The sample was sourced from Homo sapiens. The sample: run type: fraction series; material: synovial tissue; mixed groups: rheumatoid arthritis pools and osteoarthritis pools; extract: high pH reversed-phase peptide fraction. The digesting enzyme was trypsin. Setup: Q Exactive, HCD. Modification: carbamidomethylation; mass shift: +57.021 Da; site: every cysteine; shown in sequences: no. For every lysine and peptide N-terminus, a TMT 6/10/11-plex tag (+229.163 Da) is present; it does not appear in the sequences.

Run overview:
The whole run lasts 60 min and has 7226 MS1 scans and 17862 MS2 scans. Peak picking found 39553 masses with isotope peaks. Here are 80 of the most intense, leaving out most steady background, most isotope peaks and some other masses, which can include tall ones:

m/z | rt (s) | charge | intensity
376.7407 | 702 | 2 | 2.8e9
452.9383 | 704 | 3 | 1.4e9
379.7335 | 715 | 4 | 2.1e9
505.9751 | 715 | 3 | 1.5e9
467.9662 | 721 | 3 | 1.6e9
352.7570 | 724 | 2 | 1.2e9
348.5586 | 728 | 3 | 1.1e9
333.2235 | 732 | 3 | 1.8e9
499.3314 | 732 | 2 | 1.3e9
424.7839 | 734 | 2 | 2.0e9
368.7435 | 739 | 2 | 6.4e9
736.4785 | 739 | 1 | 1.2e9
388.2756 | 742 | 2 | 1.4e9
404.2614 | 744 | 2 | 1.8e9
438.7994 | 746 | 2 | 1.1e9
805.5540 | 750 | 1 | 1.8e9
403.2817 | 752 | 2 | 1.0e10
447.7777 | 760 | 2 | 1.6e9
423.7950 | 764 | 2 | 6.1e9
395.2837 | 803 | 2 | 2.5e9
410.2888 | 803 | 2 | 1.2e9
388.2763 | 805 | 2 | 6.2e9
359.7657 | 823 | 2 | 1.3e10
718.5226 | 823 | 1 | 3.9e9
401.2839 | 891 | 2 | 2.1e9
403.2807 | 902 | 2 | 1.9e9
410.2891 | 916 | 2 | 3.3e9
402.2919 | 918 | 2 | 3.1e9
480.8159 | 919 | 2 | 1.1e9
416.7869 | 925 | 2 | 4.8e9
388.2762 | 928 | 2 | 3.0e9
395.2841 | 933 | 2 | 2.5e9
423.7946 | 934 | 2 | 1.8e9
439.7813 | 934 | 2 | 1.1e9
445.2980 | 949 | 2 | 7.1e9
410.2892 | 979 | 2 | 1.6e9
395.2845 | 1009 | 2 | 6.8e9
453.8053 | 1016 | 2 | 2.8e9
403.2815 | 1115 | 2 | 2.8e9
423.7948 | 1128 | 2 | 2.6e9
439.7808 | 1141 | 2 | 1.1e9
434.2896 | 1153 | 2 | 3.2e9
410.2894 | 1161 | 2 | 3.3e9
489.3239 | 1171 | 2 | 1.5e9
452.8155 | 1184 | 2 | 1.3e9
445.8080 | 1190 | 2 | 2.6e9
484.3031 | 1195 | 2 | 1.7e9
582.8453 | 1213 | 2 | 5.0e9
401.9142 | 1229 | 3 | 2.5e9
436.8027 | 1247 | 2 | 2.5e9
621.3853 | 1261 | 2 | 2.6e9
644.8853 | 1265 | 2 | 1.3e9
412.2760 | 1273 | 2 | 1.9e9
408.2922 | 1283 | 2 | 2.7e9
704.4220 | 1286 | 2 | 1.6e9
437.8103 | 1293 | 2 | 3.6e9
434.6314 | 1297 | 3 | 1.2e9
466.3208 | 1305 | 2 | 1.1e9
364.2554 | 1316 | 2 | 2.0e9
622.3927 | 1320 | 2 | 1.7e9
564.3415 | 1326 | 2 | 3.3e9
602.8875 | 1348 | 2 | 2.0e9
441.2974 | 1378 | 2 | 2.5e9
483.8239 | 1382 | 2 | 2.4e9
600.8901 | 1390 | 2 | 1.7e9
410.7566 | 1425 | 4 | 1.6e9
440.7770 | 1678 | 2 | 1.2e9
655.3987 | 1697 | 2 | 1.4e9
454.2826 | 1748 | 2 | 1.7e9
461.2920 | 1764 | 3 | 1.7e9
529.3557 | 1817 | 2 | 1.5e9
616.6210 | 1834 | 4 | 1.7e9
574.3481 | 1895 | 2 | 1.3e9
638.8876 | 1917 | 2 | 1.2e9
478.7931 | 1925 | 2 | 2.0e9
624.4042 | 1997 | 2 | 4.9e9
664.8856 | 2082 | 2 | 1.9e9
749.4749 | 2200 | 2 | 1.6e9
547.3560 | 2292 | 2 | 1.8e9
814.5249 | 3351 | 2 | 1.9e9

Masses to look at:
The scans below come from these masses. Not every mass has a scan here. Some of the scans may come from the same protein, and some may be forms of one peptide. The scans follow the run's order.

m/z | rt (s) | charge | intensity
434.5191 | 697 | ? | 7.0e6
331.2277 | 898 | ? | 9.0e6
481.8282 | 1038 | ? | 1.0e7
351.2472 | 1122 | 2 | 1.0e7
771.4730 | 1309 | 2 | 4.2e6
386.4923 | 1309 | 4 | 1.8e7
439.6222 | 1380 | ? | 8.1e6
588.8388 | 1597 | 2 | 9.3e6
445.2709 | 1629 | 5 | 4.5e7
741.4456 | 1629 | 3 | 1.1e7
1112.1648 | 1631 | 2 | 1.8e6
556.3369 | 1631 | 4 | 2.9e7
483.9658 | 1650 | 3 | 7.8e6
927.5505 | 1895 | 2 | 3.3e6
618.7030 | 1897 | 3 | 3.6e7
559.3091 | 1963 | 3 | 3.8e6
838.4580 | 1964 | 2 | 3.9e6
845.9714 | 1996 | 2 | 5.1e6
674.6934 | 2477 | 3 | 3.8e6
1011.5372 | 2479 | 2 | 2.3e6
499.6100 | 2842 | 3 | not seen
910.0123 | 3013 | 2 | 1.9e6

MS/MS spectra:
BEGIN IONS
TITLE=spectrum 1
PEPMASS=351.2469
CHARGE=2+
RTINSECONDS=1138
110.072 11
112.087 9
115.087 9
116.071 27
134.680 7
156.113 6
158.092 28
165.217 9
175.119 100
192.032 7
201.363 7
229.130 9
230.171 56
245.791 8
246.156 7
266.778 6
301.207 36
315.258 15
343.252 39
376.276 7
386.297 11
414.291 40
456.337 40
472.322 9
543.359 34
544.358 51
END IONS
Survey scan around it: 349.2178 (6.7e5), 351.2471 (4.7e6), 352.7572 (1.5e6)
Annotation: no assignments
Call: no confident match

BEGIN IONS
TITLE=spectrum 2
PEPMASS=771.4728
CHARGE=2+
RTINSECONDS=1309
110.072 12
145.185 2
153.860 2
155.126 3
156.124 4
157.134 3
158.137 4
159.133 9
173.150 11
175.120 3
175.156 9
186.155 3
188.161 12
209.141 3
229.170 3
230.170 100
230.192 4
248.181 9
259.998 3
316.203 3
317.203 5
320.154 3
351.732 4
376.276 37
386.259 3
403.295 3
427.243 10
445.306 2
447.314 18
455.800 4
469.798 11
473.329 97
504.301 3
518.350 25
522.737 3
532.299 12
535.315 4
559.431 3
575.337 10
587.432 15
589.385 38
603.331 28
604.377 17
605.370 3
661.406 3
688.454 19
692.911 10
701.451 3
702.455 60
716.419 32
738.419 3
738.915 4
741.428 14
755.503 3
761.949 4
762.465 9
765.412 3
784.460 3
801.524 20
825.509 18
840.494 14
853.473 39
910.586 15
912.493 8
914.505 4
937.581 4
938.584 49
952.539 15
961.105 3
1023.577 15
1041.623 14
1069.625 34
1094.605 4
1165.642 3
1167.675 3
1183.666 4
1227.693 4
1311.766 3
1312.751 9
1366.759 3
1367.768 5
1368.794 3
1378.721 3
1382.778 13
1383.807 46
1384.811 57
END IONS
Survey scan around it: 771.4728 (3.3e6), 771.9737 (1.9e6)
Annotation:
| m/z | ion |
|---|---|
| 376.276 | y_1 +K |
| 473.329 | y_2 +P |
| 741.428 | y_4 +HM |
| 840.494 | y_5 +V |
| 587.432 | b_1 +K |
| 702.455 | b_2 +D |
| 801.524 | b_3 +V |
| 938.584 | b_4 +H |
| 469.798 | b_4 2+ |
| 1069.625 | b_5 +M |
| 535.315 | b_5 2+ |
| 559.431 | a_1 |
| 910.586 | a_4 |
| 1041.623 | a_5 |
| 762.465 | precursor-H2O 2+ |
| 110.072 | imm. H |
| 230.170 | intact tag |
Call: KDVHMPK
ID confidence: 99%
Source protein: Putative ribosomal protein eS10-like (RPS10P5, Q9NQ39) (or a close relative)

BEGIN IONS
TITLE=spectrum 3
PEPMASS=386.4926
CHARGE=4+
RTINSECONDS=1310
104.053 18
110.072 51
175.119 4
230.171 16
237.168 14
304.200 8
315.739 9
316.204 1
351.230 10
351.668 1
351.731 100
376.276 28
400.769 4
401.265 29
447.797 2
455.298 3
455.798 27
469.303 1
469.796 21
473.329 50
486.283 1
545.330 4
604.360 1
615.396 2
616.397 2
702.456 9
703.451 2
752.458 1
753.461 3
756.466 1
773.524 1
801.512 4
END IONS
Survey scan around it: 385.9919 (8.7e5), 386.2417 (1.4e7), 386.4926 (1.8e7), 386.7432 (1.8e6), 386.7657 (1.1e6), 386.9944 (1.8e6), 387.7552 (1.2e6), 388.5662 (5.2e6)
Annotation:
| m/z | ion |
|---|---|
| 376.276 | y_1 +K |
| 473.329 | y_2 +P |
| 237.168 | y_2 2+ |
| 702.456 | b_2 +KD |
| 351.731 | b_2 2+ |
| 401.265 | b_3 2+ +V |
| 469.796 | b_4 2+ +H |
| 773.524 | a_3 |
| 104.053 | imm. M |
| 110.072 | imm. H |
| 230.171 | intact tag |
Call: KDVHMPK picked at isotope +1
ID confidence: 85%
Source protein: Putative ribosomal protein eS10-like (RPS10P5, Q9NQ39) (or a close relative)

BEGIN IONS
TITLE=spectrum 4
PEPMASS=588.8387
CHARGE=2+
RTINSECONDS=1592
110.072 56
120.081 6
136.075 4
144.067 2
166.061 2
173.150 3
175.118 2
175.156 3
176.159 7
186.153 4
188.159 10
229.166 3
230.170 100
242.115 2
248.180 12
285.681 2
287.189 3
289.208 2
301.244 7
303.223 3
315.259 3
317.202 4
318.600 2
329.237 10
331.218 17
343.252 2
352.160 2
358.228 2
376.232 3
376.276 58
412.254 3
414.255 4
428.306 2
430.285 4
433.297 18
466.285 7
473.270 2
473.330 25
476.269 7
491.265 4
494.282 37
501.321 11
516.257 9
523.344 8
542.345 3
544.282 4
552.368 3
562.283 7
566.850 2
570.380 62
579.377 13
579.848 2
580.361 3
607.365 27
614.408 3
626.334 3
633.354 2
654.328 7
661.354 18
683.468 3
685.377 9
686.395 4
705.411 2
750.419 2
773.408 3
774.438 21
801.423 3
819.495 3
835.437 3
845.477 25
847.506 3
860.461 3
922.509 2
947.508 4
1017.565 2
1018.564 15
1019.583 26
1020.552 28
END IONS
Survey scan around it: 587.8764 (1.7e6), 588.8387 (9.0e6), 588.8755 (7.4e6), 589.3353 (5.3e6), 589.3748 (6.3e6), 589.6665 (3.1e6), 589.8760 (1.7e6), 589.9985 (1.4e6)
Annotation: no assignments
Call: none found

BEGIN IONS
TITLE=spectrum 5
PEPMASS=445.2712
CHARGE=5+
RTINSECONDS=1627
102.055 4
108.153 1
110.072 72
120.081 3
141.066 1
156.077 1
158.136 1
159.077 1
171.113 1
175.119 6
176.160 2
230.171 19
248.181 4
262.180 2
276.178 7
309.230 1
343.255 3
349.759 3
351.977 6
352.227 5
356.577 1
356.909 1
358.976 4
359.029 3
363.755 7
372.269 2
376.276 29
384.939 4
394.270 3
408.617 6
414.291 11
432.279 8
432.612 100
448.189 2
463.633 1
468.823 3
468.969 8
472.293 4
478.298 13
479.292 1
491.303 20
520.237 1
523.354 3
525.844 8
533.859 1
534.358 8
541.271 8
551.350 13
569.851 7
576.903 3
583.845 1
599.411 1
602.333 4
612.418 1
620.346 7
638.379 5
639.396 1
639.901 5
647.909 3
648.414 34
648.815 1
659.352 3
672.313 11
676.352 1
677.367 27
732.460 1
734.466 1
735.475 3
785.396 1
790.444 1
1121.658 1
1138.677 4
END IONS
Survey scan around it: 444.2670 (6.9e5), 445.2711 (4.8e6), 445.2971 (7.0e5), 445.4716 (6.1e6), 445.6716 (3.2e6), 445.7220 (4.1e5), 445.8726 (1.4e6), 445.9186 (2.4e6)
Annotation:
| m/z | ion |
|---|---|
| 376.276 | y_1 +K |
| 491.303 | y_2 +D |
| 620.346 | y_3 +E |
| 677.367 | y_4 +G |
| 790.444 | y_5 +L |
| 372.269 | b_2 2+ +RK |
| 534.358 | b_5 2+ +PLN |
| 356.577 | b_5 3+ |
| 394.270 | b_6 3+ +I |
| 648.414 | b_7 2+ +D |
| 432.612 | b_7 3+ |
| 478.298 | b_8 3+ +H |
| 602.333 | y_3-H2O |
| 659.352 | y_4-H2O |
| 363.755 | b_2-NH3 2+ |
| 468.823 | b_4-NH3 2+ |
| 525.844 | b_5-NH3 2+ |
| 639.901 | b_7-NH3 2+ |
| 171.113 | int(LG) |
| 102.055 | imm. E |
| 110.072 | imm. H |
| 230.171 | intact tag |
| 356.909 | b_5 3+ isotope |
Call: RKPLNIDHLGEDK
ID confidence: 99%
Source protein: Troponin T, fast skeletal muscle (TNNT3, P45378)

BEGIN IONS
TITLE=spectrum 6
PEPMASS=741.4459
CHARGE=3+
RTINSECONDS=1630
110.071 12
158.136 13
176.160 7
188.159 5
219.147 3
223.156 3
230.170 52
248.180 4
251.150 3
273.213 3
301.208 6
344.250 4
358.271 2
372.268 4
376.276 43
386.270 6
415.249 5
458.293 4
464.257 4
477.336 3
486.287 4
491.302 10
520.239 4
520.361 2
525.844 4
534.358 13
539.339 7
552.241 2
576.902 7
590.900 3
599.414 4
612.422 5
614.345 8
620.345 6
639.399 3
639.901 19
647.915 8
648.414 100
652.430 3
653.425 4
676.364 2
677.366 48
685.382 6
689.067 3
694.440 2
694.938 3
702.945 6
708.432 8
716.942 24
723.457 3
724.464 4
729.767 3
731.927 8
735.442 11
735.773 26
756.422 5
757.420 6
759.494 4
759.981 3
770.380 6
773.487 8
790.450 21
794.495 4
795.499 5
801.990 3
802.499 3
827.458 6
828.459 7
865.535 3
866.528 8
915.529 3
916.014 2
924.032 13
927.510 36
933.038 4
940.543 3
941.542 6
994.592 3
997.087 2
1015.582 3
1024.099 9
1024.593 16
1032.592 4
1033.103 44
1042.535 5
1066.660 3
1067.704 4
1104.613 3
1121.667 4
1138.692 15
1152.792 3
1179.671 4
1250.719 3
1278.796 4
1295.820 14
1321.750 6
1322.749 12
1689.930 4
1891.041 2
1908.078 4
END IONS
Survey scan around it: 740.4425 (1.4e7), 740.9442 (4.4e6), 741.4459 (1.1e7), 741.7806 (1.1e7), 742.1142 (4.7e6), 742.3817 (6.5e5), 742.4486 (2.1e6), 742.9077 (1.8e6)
The same neutral mass as scan 5, at another charge and at about the same time. Recurring here: scan 5's b_2 2+, b_5 2+, b_7 2+, y_1, y_2, y_3, y_4 and y_5.
Annotation:
| m/z | ion |
|---|---|
| 376.276 | y_1 +K |
| 491.302 | y_2 +D |
| 620.345 | y_3 +E |
| 677.366 | y_4 +G |
| 790.450 | y_5 +L |
| 927.510 | y_6 +H |
| 464.257 | y_6 2+ |
| 1042.535 | y_7 +D |
| 386.270 | b_1 +R |
| 372.268 | b_2 2+ +K |
| 477.336 | b_4 2+ +PL |
| 1067.704 | b_5 +N |
| 534.358 | b_5 2+ |
| 590.900 | b_6 2+ +I |
| 1295.820 | b_7 +D |
| 648.414 | b_7 2+ |
| 716.942 | b_8 2+ +H |
| 773.487 | b_9 2+ +L |
| 801.990 | b_10 2+ +G |
| 924.032 | b_12 2+ +ED |
| 525.844 | b_5-NH3 2+ |
| 1278.796 | b_7-NH3 |
| 639.901 | b_7-NH3 2+ |
| 708.432 | b_8-NH3 2+ |
| 735.442 | precursor-H2O 3+ |
| 735.773 | precursor-NH3 3+ |
| 223.156 | int(HL-CO) |
| 251.150 | int(HL) |
| 110.071 | imm. H |
| 230.170 | intact tag |
| 802.499 | b_10 2+ isotope |
Call: RKPLNIDHLGEDK
ID confidence: 99%
Source protein: Troponin T, fast skeletal muscle (TNNT3, P45378)
Apparently also in the isolation window: ANAQAAALYK [z=2] - b_2 415.249, b_3 486.287, y_2 539.339, b_4 614.345, b_5 685.382, y_4 723.457, b_6 756.422, y_5 794.495, b_7 827.458, y_6 865.535, b_8 940.543

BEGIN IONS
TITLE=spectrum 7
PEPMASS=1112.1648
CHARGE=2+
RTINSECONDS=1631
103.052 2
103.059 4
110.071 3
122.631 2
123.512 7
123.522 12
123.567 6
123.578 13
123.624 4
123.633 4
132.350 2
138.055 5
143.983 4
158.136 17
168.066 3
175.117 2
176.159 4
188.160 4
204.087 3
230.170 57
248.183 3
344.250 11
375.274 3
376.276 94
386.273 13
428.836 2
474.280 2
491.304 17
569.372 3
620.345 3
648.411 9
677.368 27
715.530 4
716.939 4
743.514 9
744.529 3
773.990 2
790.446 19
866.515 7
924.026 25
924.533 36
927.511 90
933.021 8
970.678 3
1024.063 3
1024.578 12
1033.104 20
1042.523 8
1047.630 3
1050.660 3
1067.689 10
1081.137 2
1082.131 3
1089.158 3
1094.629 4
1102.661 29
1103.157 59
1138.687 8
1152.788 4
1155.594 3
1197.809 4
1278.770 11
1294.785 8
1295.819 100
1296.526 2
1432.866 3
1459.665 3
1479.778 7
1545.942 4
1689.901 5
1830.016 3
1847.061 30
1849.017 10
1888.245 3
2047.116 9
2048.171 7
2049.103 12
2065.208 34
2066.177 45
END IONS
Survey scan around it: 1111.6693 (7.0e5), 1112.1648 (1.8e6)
Annotation:
| m/z | ion |
|---|---|
| 376.276 | y_1 +K |
| 491.304 | y_2 +D |
| 620.345 | y_3 +E |
| 677.368 | y_4 +G |
| 790.446 | y_5 +L |
| 927.511 | y_6 +H |
| 1042.523 | y_7 +D |
| 1479.778 | y_11 |
| 386.273 | b_1 +R |
| 1067.689 | b_5 |
| 1295.819 | b_7 +ID |
| 648.411 | b_7 2+ |
| 1432.866 | b_8 +H |
| 716.939 | b_8 2+ |
| 1545.942 | b_9 +L |
| 866.515 | b_11 2+ +GE |
| 1847.061 | b_12 +D |
| 924.026 | b_12 2+ |
| 474.280 | y_2-NH3 |
| 1278.770 | b_7-NH3 |
| 1830.016 | b_12-NH3 |
| 715.530 | a_2 |
| 1102.661 | precursor-H2O 2+ |
| 1103.157 | precursor-NH3 2+ |
| 110.071 | imm. H |
| 230.170 | intact tag |
| 924.533 | b_12 2+ isotope |
Call: RKPLNIDHLGEDK picked at isotope +1
ID confidence: 99%
Source protein: Troponin T, fast skeletal muscle (TNNT3, P45378)

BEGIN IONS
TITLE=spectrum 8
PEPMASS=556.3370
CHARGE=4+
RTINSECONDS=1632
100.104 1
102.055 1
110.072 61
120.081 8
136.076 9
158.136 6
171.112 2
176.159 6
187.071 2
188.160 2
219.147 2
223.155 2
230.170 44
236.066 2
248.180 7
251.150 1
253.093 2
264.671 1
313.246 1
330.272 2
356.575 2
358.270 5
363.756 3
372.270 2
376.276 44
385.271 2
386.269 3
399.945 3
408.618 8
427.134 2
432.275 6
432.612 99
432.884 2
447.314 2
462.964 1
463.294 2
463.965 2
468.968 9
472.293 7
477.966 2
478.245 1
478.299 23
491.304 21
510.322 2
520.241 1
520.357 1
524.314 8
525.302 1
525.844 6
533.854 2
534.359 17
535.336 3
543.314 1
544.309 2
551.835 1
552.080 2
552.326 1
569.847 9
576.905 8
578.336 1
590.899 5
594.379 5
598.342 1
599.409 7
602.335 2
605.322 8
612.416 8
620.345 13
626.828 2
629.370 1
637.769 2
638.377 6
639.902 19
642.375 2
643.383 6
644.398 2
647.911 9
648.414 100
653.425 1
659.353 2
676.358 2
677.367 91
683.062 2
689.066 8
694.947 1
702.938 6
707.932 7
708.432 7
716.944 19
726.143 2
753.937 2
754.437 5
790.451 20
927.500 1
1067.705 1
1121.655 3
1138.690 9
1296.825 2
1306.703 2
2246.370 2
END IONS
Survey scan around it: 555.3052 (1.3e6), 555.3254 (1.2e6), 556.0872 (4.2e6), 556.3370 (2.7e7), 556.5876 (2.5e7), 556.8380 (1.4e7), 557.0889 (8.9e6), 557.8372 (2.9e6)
The same neutral mass as scan 5, in a different charge state and at about the same time. Shared peaks include that scan's b_7 2+, b_7 3+, b_8 3+, y_1, y_2, y_3, y_4 and y_5.
Annotation:
| m/z | ion |
|---|---|
| 376.276 | y_1 +K |
| 491.304 | y_2 +D |
| 620.345 | y_3 +E |
| 677.367 | y_4 +G |
| 790.451 | y_5 +L |
| 386.269 | b_1 +R |
| 372.270 | b_2 2+ +K |
| 1067.705 | b_5 +PLN |
| 534.359 | b_5 2+ |
| 356.575 | b_5 3+ |
| 590.899 | b_6 2+ +I |
| 648.414 | b_7 2+ +D |
| 432.612 | b_7 3+ |
| 716.944 | b_8 2+ +H |
| 478.299 | b_8 3+ |
| 602.335 | y_3-H2O |
| 659.353 | y_4-H2O |
| 626.828 | y_9-NH3 2+ |
| 363.756 | b_2-NH3 2+ |
| 525.844 | b_5-NH3 2+ |
| 639.902 | b_7-NH3 2+ |
| 707.932 | b_8-H2O 2+ |
| 708.432 | b_8-NH3 2+ |
| 551.835 | precursor-H2O 4+ |
| 552.080 | precursor-NH3 4+ |
| 171.112 | int(LG) |
| 187.071 | int(GE) |
| 223.155 | int(HL-CO) |
| 251.150 | int(HL) |
| 253.093 | int(DH) |
| 102.055 | imm. E |
| 110.072 | imm. H |
| 230.170 | intact tag |
| 552.326 | precursor-NH3 4+ isotope |
Call: RKPLNIDHLGEDK
ID confidence: 99%
Source protein: Troponin T, fast skeletal muscle (TNNT3, P45378)

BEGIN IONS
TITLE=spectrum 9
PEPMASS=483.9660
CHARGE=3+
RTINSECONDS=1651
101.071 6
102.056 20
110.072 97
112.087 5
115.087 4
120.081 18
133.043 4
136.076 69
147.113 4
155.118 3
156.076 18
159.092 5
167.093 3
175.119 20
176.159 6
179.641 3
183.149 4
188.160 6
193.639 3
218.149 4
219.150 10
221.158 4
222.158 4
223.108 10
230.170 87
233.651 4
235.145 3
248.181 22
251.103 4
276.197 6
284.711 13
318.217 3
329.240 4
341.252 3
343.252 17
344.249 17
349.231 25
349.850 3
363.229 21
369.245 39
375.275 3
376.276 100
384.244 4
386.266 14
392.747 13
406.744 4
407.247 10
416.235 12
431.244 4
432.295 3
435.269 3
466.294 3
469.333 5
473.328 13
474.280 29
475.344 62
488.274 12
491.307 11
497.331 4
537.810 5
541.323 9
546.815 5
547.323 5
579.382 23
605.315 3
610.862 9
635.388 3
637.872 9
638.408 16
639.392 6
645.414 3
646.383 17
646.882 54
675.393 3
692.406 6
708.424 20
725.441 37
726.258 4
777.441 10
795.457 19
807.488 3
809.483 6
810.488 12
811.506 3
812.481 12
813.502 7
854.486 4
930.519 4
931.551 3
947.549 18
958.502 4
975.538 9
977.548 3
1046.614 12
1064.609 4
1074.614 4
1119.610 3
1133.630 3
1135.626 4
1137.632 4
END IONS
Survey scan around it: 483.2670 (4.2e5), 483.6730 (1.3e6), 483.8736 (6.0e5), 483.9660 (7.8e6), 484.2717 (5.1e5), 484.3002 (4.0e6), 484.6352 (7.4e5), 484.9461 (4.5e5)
Annotation:
| m/z | ion |
|---|---|
| 376.276 | y_1 +K |
| 475.344 | y_2 +V |
| 638.408 | y_3 +Y |
| 854.486 | y_5 +ES |
| 1064.609 | y_7 +PL |
| 386.266 | b_1 +R |
| 193.639 | b_1 2+ |
| 725.441 | b_4 +PLE |
| 363.229 | b_4 2+ |
| 812.481 | b_5 +S |
| 406.744 | b_5 2+ |
| 975.538 | b_6 +Y |
| 488.274 | b_6 2+ |
| 1074.614 | b_7 +V |
| 537.810 | b_7 2+ |
| 1046.614 | y_7-H2O |
| 466.294 | b_2-NH3 |
| 233.651 | b_2-NH3 2+ |
| 579.382 | b_3-NH3 |
| 708.424 | b_4-NH3 |
| 795.457 | b_5-NH3 |
| 947.549 | a_6 |
| 102.056 | imm. E |
| 112.087 | imm. R-NH3 |
| 136.076 | imm. Y |
| 230.170 | intact tag |
Call: RPLESYVK
ID confidence: 99%
Source protein: Polypeptide N-acetylgalactosaminyltransferase 1 (GALNT1, Q10472)

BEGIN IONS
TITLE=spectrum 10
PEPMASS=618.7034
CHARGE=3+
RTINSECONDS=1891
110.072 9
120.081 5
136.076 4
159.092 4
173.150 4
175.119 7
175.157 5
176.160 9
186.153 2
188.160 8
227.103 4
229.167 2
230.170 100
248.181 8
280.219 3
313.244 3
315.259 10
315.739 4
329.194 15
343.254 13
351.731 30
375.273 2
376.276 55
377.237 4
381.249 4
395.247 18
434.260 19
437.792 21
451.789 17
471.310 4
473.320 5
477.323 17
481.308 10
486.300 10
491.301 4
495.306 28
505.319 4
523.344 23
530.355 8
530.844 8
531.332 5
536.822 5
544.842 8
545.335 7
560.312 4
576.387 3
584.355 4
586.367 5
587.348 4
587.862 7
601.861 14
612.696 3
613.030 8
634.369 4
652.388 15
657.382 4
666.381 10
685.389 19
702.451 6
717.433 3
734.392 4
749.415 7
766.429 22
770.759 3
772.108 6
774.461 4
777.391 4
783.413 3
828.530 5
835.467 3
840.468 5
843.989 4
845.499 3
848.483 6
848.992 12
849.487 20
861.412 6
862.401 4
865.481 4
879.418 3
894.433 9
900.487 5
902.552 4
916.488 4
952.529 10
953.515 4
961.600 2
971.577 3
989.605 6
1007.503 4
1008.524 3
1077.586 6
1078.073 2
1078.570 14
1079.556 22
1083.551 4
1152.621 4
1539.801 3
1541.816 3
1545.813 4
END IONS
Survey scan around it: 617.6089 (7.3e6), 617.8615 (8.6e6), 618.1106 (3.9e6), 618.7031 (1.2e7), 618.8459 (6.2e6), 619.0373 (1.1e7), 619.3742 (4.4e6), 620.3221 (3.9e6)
Annotation:
| m/z | ion |
|---|---|
| 376.276 | y_1 +K |
| 523.344 | y_2 +F |
| 652.388 | y_3 +E |
| 766.429 | y_4 +N |
| 952.529 | y_6 +SV |
| 702.451 | b_2 +KD |
| 351.731 | b_2 2+ |
| 395.247 | b_3 2+ +S |
| 451.789 | b_4 2+ +L |
| 989.605 | b_5 +S |
| 495.306 | b_5 2+ |
| 544.842 | b_6 2+ +V |
| 601.861 | b_7 2+ +N |
| 666.381 | b_8 2+ +E |
| 486.300 | b_5-H2O 2+ |
| 657.382 | b_8-H2O 2+ |
| 612.696 | precursor-H2O 3+ |
| 613.030 | precursor-NH3 3+ |
| 120.081 | imm. F |
| 230.170 | intact tag |
Call: KDSLSVNEFK
ID confidence: 99%
Source protein: Protein S100-A13 (S100A13, Q99584)

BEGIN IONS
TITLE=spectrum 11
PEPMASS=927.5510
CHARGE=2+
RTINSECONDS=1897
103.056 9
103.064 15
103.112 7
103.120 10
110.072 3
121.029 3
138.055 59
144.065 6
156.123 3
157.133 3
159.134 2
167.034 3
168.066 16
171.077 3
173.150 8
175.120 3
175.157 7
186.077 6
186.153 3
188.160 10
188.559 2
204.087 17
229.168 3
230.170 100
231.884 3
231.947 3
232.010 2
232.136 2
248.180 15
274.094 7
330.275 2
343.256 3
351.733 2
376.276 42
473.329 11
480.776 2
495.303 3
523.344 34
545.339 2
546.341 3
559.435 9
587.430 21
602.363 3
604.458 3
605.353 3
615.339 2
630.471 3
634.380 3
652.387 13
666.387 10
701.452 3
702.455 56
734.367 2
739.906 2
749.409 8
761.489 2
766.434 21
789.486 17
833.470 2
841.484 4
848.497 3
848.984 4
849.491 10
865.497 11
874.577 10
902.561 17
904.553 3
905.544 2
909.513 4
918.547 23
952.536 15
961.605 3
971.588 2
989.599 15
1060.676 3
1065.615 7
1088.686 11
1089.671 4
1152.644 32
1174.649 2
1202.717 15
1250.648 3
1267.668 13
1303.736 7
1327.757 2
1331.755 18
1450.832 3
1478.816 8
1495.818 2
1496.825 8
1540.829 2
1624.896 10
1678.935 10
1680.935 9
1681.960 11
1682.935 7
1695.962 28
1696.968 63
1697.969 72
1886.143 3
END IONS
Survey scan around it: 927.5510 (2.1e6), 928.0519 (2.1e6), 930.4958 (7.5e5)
The same neutral mass as scan 10, at another charge and at about the same time. Shared peaks include that scan's b_5, b_5 2+, b_8 2+, y_1, y_2, y_3, y_4 and y_6.
Annotation:
| m/z | ion |
|---|---|
| 376.276 | y_1 +K |
| 523.344 | y_2 +F |
| 652.387 | y_3 +E |
| 766.434 | y_4 +N |
| 865.497 | y_5 +V |
| 952.536 | y_6 +S |
| 1065.615 | y_7 +L |
| 1152.644 | y_8 +S |
| 1267.668 | y_9 +D |
| 587.430 | b_1 +K |
| 702.455 | b_2 +D |
| 789.486 | b_3 +S |
| 902.561 | b_4 +L |
| 989.599 | b_5 +S |
| 495.303 | b_5 2+ |
| 1088.686 | b_6 +V |
| 1202.717 | b_7 +N |
| 1331.755 | b_8 +E |
| 666.387 | b_8 2+ |
| 1478.816 | b_9 +F |
| 739.906 | b_9 2+ |
| 634.380 | y_3-H2O |
| 749.409 | y_4-NH3 |
| 1250.648 | y_9-NH3 |
| 971.588 | b_5-H2O |
| 559.435 | a_1 |
| 761.489 | a_3 |
| 874.577 | a_4 |
| 961.605 | a_5 |
| 1060.676 | a_6 |
| 1450.832 | a_9 |
| 918.547 | precursor-H2O 2+ |
| 230.170 | intact tag |
Call: KDSLSVNEFK
ID confidence: 99%
Source protein: Protein S100-A13 (S100A13, Q99584)

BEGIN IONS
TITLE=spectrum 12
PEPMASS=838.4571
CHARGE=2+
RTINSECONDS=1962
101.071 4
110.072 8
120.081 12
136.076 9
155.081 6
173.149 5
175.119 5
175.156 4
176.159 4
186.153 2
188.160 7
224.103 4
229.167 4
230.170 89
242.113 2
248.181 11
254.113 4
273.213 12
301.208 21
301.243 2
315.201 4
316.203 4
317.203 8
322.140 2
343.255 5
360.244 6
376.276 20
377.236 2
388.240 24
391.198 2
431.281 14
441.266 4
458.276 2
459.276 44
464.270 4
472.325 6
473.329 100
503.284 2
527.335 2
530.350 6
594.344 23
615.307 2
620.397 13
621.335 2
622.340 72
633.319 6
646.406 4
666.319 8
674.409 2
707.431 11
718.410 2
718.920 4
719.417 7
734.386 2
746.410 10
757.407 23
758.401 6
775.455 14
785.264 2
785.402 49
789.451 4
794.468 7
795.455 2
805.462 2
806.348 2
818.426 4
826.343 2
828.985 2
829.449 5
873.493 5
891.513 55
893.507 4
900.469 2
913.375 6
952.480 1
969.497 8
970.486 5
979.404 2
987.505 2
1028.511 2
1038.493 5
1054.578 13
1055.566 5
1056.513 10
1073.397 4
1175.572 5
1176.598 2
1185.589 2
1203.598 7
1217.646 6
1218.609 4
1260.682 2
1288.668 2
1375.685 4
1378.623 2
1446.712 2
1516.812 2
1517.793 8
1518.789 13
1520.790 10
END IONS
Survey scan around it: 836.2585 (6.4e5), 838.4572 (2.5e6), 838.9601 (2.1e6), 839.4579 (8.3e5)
Annotation:
| m/z | ion |
|---|---|
| 376.276 | y_1 +K |
| 473.329 | y_2 +P |
| 620.397 | y_3 +F |
| 707.431 | y_4 +S |
| 794.468 | y_5 +S |
| 891.513 | y_6 +P |
| 1054.578 | y_7 +Y |
| 1217.646 | y_8 +Y |
| 1288.668 | y_9 +A |
| 301.208 | b_1 +A |
| 388.240 | b_2 +S |
| 459.276 | b_3 +A |
| 622.340 | b_4 +Y |
| 785.402 | b_5 +Y |
| 969.497 | b_7 +PS |
| 1056.513 | b_8 +S |
| 1203.598 | b_9 +F |
| 441.266 | b_3-H2O |
| 1185.589 | b_9-H2O |
| 273.213 | a_1 |
| 360.244 | a_2 |
| 431.281 | a_3 |
| 594.344 | a_4 |
| 757.407 | a_5 |
| 829.449 | precursor-H2O 2+ |
| 322.140 | int(SAY) |
| 120.081 | imm. F |
| 136.076 | imm. Y |
| 230.170 | intact tag |
Call: ASAYYPSSFPK
ID confidence: 99%
Source protein: Transmembrane protein 119 (TMEM119, Q4V9L6)

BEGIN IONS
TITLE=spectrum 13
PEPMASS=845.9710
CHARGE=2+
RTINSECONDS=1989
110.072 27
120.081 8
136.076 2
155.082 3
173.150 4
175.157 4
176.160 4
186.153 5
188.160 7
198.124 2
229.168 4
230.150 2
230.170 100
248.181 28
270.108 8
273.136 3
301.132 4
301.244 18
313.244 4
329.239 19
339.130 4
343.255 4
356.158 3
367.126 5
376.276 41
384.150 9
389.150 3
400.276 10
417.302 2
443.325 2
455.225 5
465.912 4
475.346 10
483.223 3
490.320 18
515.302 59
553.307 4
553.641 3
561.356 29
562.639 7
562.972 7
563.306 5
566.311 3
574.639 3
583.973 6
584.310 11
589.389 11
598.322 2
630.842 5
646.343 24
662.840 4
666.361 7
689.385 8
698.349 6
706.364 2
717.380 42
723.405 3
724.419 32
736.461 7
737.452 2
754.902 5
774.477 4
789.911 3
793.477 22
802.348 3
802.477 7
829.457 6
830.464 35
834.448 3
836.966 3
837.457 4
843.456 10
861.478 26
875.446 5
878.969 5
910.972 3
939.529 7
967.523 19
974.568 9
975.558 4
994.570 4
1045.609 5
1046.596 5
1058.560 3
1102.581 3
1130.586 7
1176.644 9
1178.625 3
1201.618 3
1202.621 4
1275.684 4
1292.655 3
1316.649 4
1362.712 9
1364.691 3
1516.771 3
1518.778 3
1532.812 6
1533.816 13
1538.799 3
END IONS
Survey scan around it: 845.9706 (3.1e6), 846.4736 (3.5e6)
Annotation:
| m/z | ion |
|---|---|
| 376.276 | y_1 +K |
| 490.320 | y_2 +N |
| 561.356 | y_3 +A |
| 724.419 | y_4 +Y |
| 861.478 | y_5 +H |
| 974.568 | y_6 +L |
| 1176.644 | y_8 +MA |
| 1362.712 | y_10 +AD |
| 329.239 | b_1 +V |
| 400.276 | b_2 +A |
| 515.302 | b_3 +D |
| 646.343 | b_4 +M |
| 717.380 | b_5 +A |
| 830.464 | b_6 +L |
| 967.523 | b_7 +H |
| 1130.586 | b_8 +Y |
| 1201.618 | b_9 +A |
| 301.244 | a_1 |
| 689.385 | a_5 |
| 939.529 | a_7 |
| 836.966 | precursor-H2O 2+ |
| 837.457 | precursor-NH3 2+ |
| 273.136 | int(HY-CO) |
| 301.132 | int(HY) |
| 389.150 | int(ADMA) |
| 110.072 | imm. H |
| 136.076 | imm. Y |
| 230.170 | intact tag |
| 1202.621 | b_9 isotope |
Call: VADMALHYANK
ID confidence: 99%
Source protein: T-complex protein 1 subunit theta (CCT8, P50990)

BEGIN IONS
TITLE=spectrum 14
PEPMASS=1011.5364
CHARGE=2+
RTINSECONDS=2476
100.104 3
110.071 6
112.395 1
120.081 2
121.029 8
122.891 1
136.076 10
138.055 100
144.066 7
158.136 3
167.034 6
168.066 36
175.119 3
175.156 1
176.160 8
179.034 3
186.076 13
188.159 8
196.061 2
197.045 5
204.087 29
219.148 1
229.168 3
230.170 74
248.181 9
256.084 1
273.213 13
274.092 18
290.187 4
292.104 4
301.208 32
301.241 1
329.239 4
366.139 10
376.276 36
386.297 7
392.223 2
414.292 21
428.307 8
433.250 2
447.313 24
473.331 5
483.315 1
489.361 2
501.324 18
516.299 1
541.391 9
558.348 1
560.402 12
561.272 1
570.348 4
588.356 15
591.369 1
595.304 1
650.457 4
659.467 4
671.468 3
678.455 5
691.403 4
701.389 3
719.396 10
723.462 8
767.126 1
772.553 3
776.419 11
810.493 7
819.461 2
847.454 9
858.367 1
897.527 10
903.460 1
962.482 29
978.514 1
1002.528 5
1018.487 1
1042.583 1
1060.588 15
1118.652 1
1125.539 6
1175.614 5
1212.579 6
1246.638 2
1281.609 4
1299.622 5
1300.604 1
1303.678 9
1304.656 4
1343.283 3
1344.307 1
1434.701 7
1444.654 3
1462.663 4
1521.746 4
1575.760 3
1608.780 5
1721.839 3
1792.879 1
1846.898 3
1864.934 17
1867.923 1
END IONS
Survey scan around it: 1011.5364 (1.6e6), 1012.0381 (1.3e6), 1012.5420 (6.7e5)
Annotation:
| m/z | ion |
|---|---|
| 376.276 | y_1 +K |
| 447.313 | y_2 +A |
| 560.402 | y_3 +L |
| 723.462 | y_4 +Y |
| 810.493 | y_5 +S |
| 897.527 | y_6 +S |
| 1060.588 | y_7 +Y |
| 1175.614 | y_8 +N[Deamidated] |
| 1303.678 | y_10 +GA |
| 1521.746 | y_12 +SM |
| 1608.780 | y_13 +S |
| 301.208 | b_1 +A |
| 414.292 | b_2 +L |
| 501.324 | b_3 +S |
| 588.356 | b_4 +S |
| 719.396 | b_5 +M |
| 776.419 | b_6 +G |
| 847.454 | b_7 +A |
| 962.482 | b_8 +N[Deamidated] |
| 1125.539 | b_9 +Y |
| 1212.579 | b_10 +S |
| 1299.622 | b_11 +S |
| 1462.663 | b_12 +Y |
| 1575.760 | b_13 +L |
| 1042.583 | y_7-H2O |
| 483.315 | b_3-H2O |
| 570.348 | b_4-H2O |
| 701.389 | b_5-H2O |
| 1281.609 | b_11-H2O |
| 1444.654 | b_12-H2O |
| 273.213 | a_1 |
| 386.297 | a_2 |
| 473.331 | a_3 |
| 691.403 | a_5 |
| 819.461 | a_7 |
| 1002.528 | precursor-H2O 2+ |
| 136.076 | imm. Y |
| 230.170 | intact tag |
Call: ALSSMGAN[Deamidated]YSSYLAK
ID confidence: 99%
Source protein: Troponin T, fast skeletal muscle (TNNT3, P45378)

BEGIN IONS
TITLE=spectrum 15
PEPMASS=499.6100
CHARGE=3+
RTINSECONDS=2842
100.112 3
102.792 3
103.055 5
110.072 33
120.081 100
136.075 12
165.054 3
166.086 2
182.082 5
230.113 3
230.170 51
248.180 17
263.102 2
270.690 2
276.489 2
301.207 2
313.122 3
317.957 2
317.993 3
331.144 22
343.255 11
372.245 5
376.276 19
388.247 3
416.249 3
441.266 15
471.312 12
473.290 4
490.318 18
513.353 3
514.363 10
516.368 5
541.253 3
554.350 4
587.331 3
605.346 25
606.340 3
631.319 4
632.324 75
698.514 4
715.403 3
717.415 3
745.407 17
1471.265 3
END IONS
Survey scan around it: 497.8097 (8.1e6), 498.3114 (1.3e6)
Annotation:
| m/z | ion |
|---|---|
| 376.276 | y_1 +K |
| 490.318 | y_2 +N |
| 605.346 | y_3 +D |
| 416.249 | b_1 +W |
| 632.324 | b_3 +TD |
| 745.407 | b_4 +L |
| 473.290 | y_2-NH3 |
| 587.331 | y_3-H2O |
| 717.415 | a_4 |
| 263.102 | int(FD) |
| 120.081 | imm. F |
| 230.170 | intact tag |
Call: WTDLFDNK
ID confidence: 99%
Source protein: Tripeptidyl-peptidase 2 (TPP2, P29144)

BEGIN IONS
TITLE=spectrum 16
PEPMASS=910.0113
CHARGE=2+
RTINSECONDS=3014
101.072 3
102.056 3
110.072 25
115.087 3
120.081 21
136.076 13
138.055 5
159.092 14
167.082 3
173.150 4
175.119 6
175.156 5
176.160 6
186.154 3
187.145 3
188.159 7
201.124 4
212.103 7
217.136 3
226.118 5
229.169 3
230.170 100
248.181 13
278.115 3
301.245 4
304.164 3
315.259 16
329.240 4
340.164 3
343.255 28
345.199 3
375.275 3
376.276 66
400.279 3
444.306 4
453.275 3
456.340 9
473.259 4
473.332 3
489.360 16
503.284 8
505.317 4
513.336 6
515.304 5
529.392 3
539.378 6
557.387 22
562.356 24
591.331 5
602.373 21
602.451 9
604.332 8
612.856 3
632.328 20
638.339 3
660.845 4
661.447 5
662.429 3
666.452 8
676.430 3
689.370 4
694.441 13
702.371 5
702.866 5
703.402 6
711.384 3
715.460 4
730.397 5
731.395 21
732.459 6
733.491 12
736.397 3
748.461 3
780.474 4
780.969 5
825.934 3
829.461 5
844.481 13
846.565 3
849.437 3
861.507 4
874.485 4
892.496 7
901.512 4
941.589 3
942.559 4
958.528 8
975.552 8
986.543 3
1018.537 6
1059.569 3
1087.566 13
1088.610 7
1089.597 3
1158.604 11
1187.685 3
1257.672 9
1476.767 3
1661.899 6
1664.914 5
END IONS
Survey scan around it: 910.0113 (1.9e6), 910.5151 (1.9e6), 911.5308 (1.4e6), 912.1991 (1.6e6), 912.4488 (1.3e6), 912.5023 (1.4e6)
Annotation:
| m/z | ion |
|---|---|
| 376.276 | y_1 +K |
| 562.356 | y_2 +W |
| 732.459 | y_4 +AV |
| 861.507 | y_5 +E |
| 975.552 | y_6 +N |
| 1187.685 | y_8 +VI |
| 1476.767 | y_10 +CE |
| 343.255 | b_1 +I |
| 503.284 | b_2 +C |
| 632.328 | b_3 +E |
| 731.395 | b_4 +V |
| 844.481 | b_5 +I |
| 958.528 | b_6 +N |
| 1087.566 | b_7 +E |
| 1158.604 | b_8 +A |
| 1257.672 | b_9 +V |
| 315.259 | a_1 |
| 604.332 | a_3 |
| 703.402 | a_4 |
| 1059.569 | a_7 |
| 901.512 | precursor-NH3 2+ |
| 102.056 | imm. E |
| 159.092 | imm. W |
| 230.170 | intact tag |
Call: ICEVINEAVWK
ID confidence: 99%
Source protein: Tripeptidyl-peptidase 2 (TPP2, P29144)

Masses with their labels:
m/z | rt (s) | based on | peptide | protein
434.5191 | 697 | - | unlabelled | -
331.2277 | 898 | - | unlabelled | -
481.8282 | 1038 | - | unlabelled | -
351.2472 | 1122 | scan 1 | unlabelled | -
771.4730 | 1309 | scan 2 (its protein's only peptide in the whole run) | KDVHMPK | RPS10P5 (or a close relative) (rests on one peptide)
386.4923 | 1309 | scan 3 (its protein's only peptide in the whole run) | KDVHMPK picked at isotope +1 | RPS10P5 (or a close relative) (rests on one peptide)
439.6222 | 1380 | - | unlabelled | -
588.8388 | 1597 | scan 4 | unlabelled | -
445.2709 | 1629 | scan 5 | RKPLNIDHLGEDK | TNNT3
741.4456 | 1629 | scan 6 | RKPLNIDHLGEDK | TNNT3
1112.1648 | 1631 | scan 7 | RKPLNIDHLGEDK picked at isotope +1 | TNNT3
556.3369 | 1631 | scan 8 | RKPLNIDHLGEDK | TNNT3
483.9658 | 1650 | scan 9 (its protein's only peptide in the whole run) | RPLESYVK | GALNT1 (rests on one peptide)
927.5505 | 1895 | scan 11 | KDSLSVNEFK | S100A13
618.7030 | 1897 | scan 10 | KDSLSVNEFK | S100A13
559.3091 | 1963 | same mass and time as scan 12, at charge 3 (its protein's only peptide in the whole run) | ASAYYPSSFPK | TMEM119 (rests on one peptide)
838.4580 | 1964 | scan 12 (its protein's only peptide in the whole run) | ASAYYPSSFPK | TMEM119 (rests on one peptide)
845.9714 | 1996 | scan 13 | VADMALHYANK | CCT8
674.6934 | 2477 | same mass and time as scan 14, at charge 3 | ALSSMGAN[Deamidated]YSSYLAK | TNNT3
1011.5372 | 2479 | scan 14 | ALSSMGAN[Deamidated]YSSYLAK | TNNT3
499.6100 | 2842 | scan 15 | WTDLFDNK | TPP2
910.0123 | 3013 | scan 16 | ICEVINEAVWK | TPP2

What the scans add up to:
- Scans 5, 6, 7, 8 and 14: 2 peptides of Troponin T, fast skeletal muscle (TNNT3, P45378). These scans cover residues 157-171 and 194-206 of its 269 residues.
- Scans 15 and 16: 2 peptides of Tripeptidyl-peptidase 2 (TPP2, P29144). These scans cover residues 341-351 and 1173-1180 of its 1249 residues.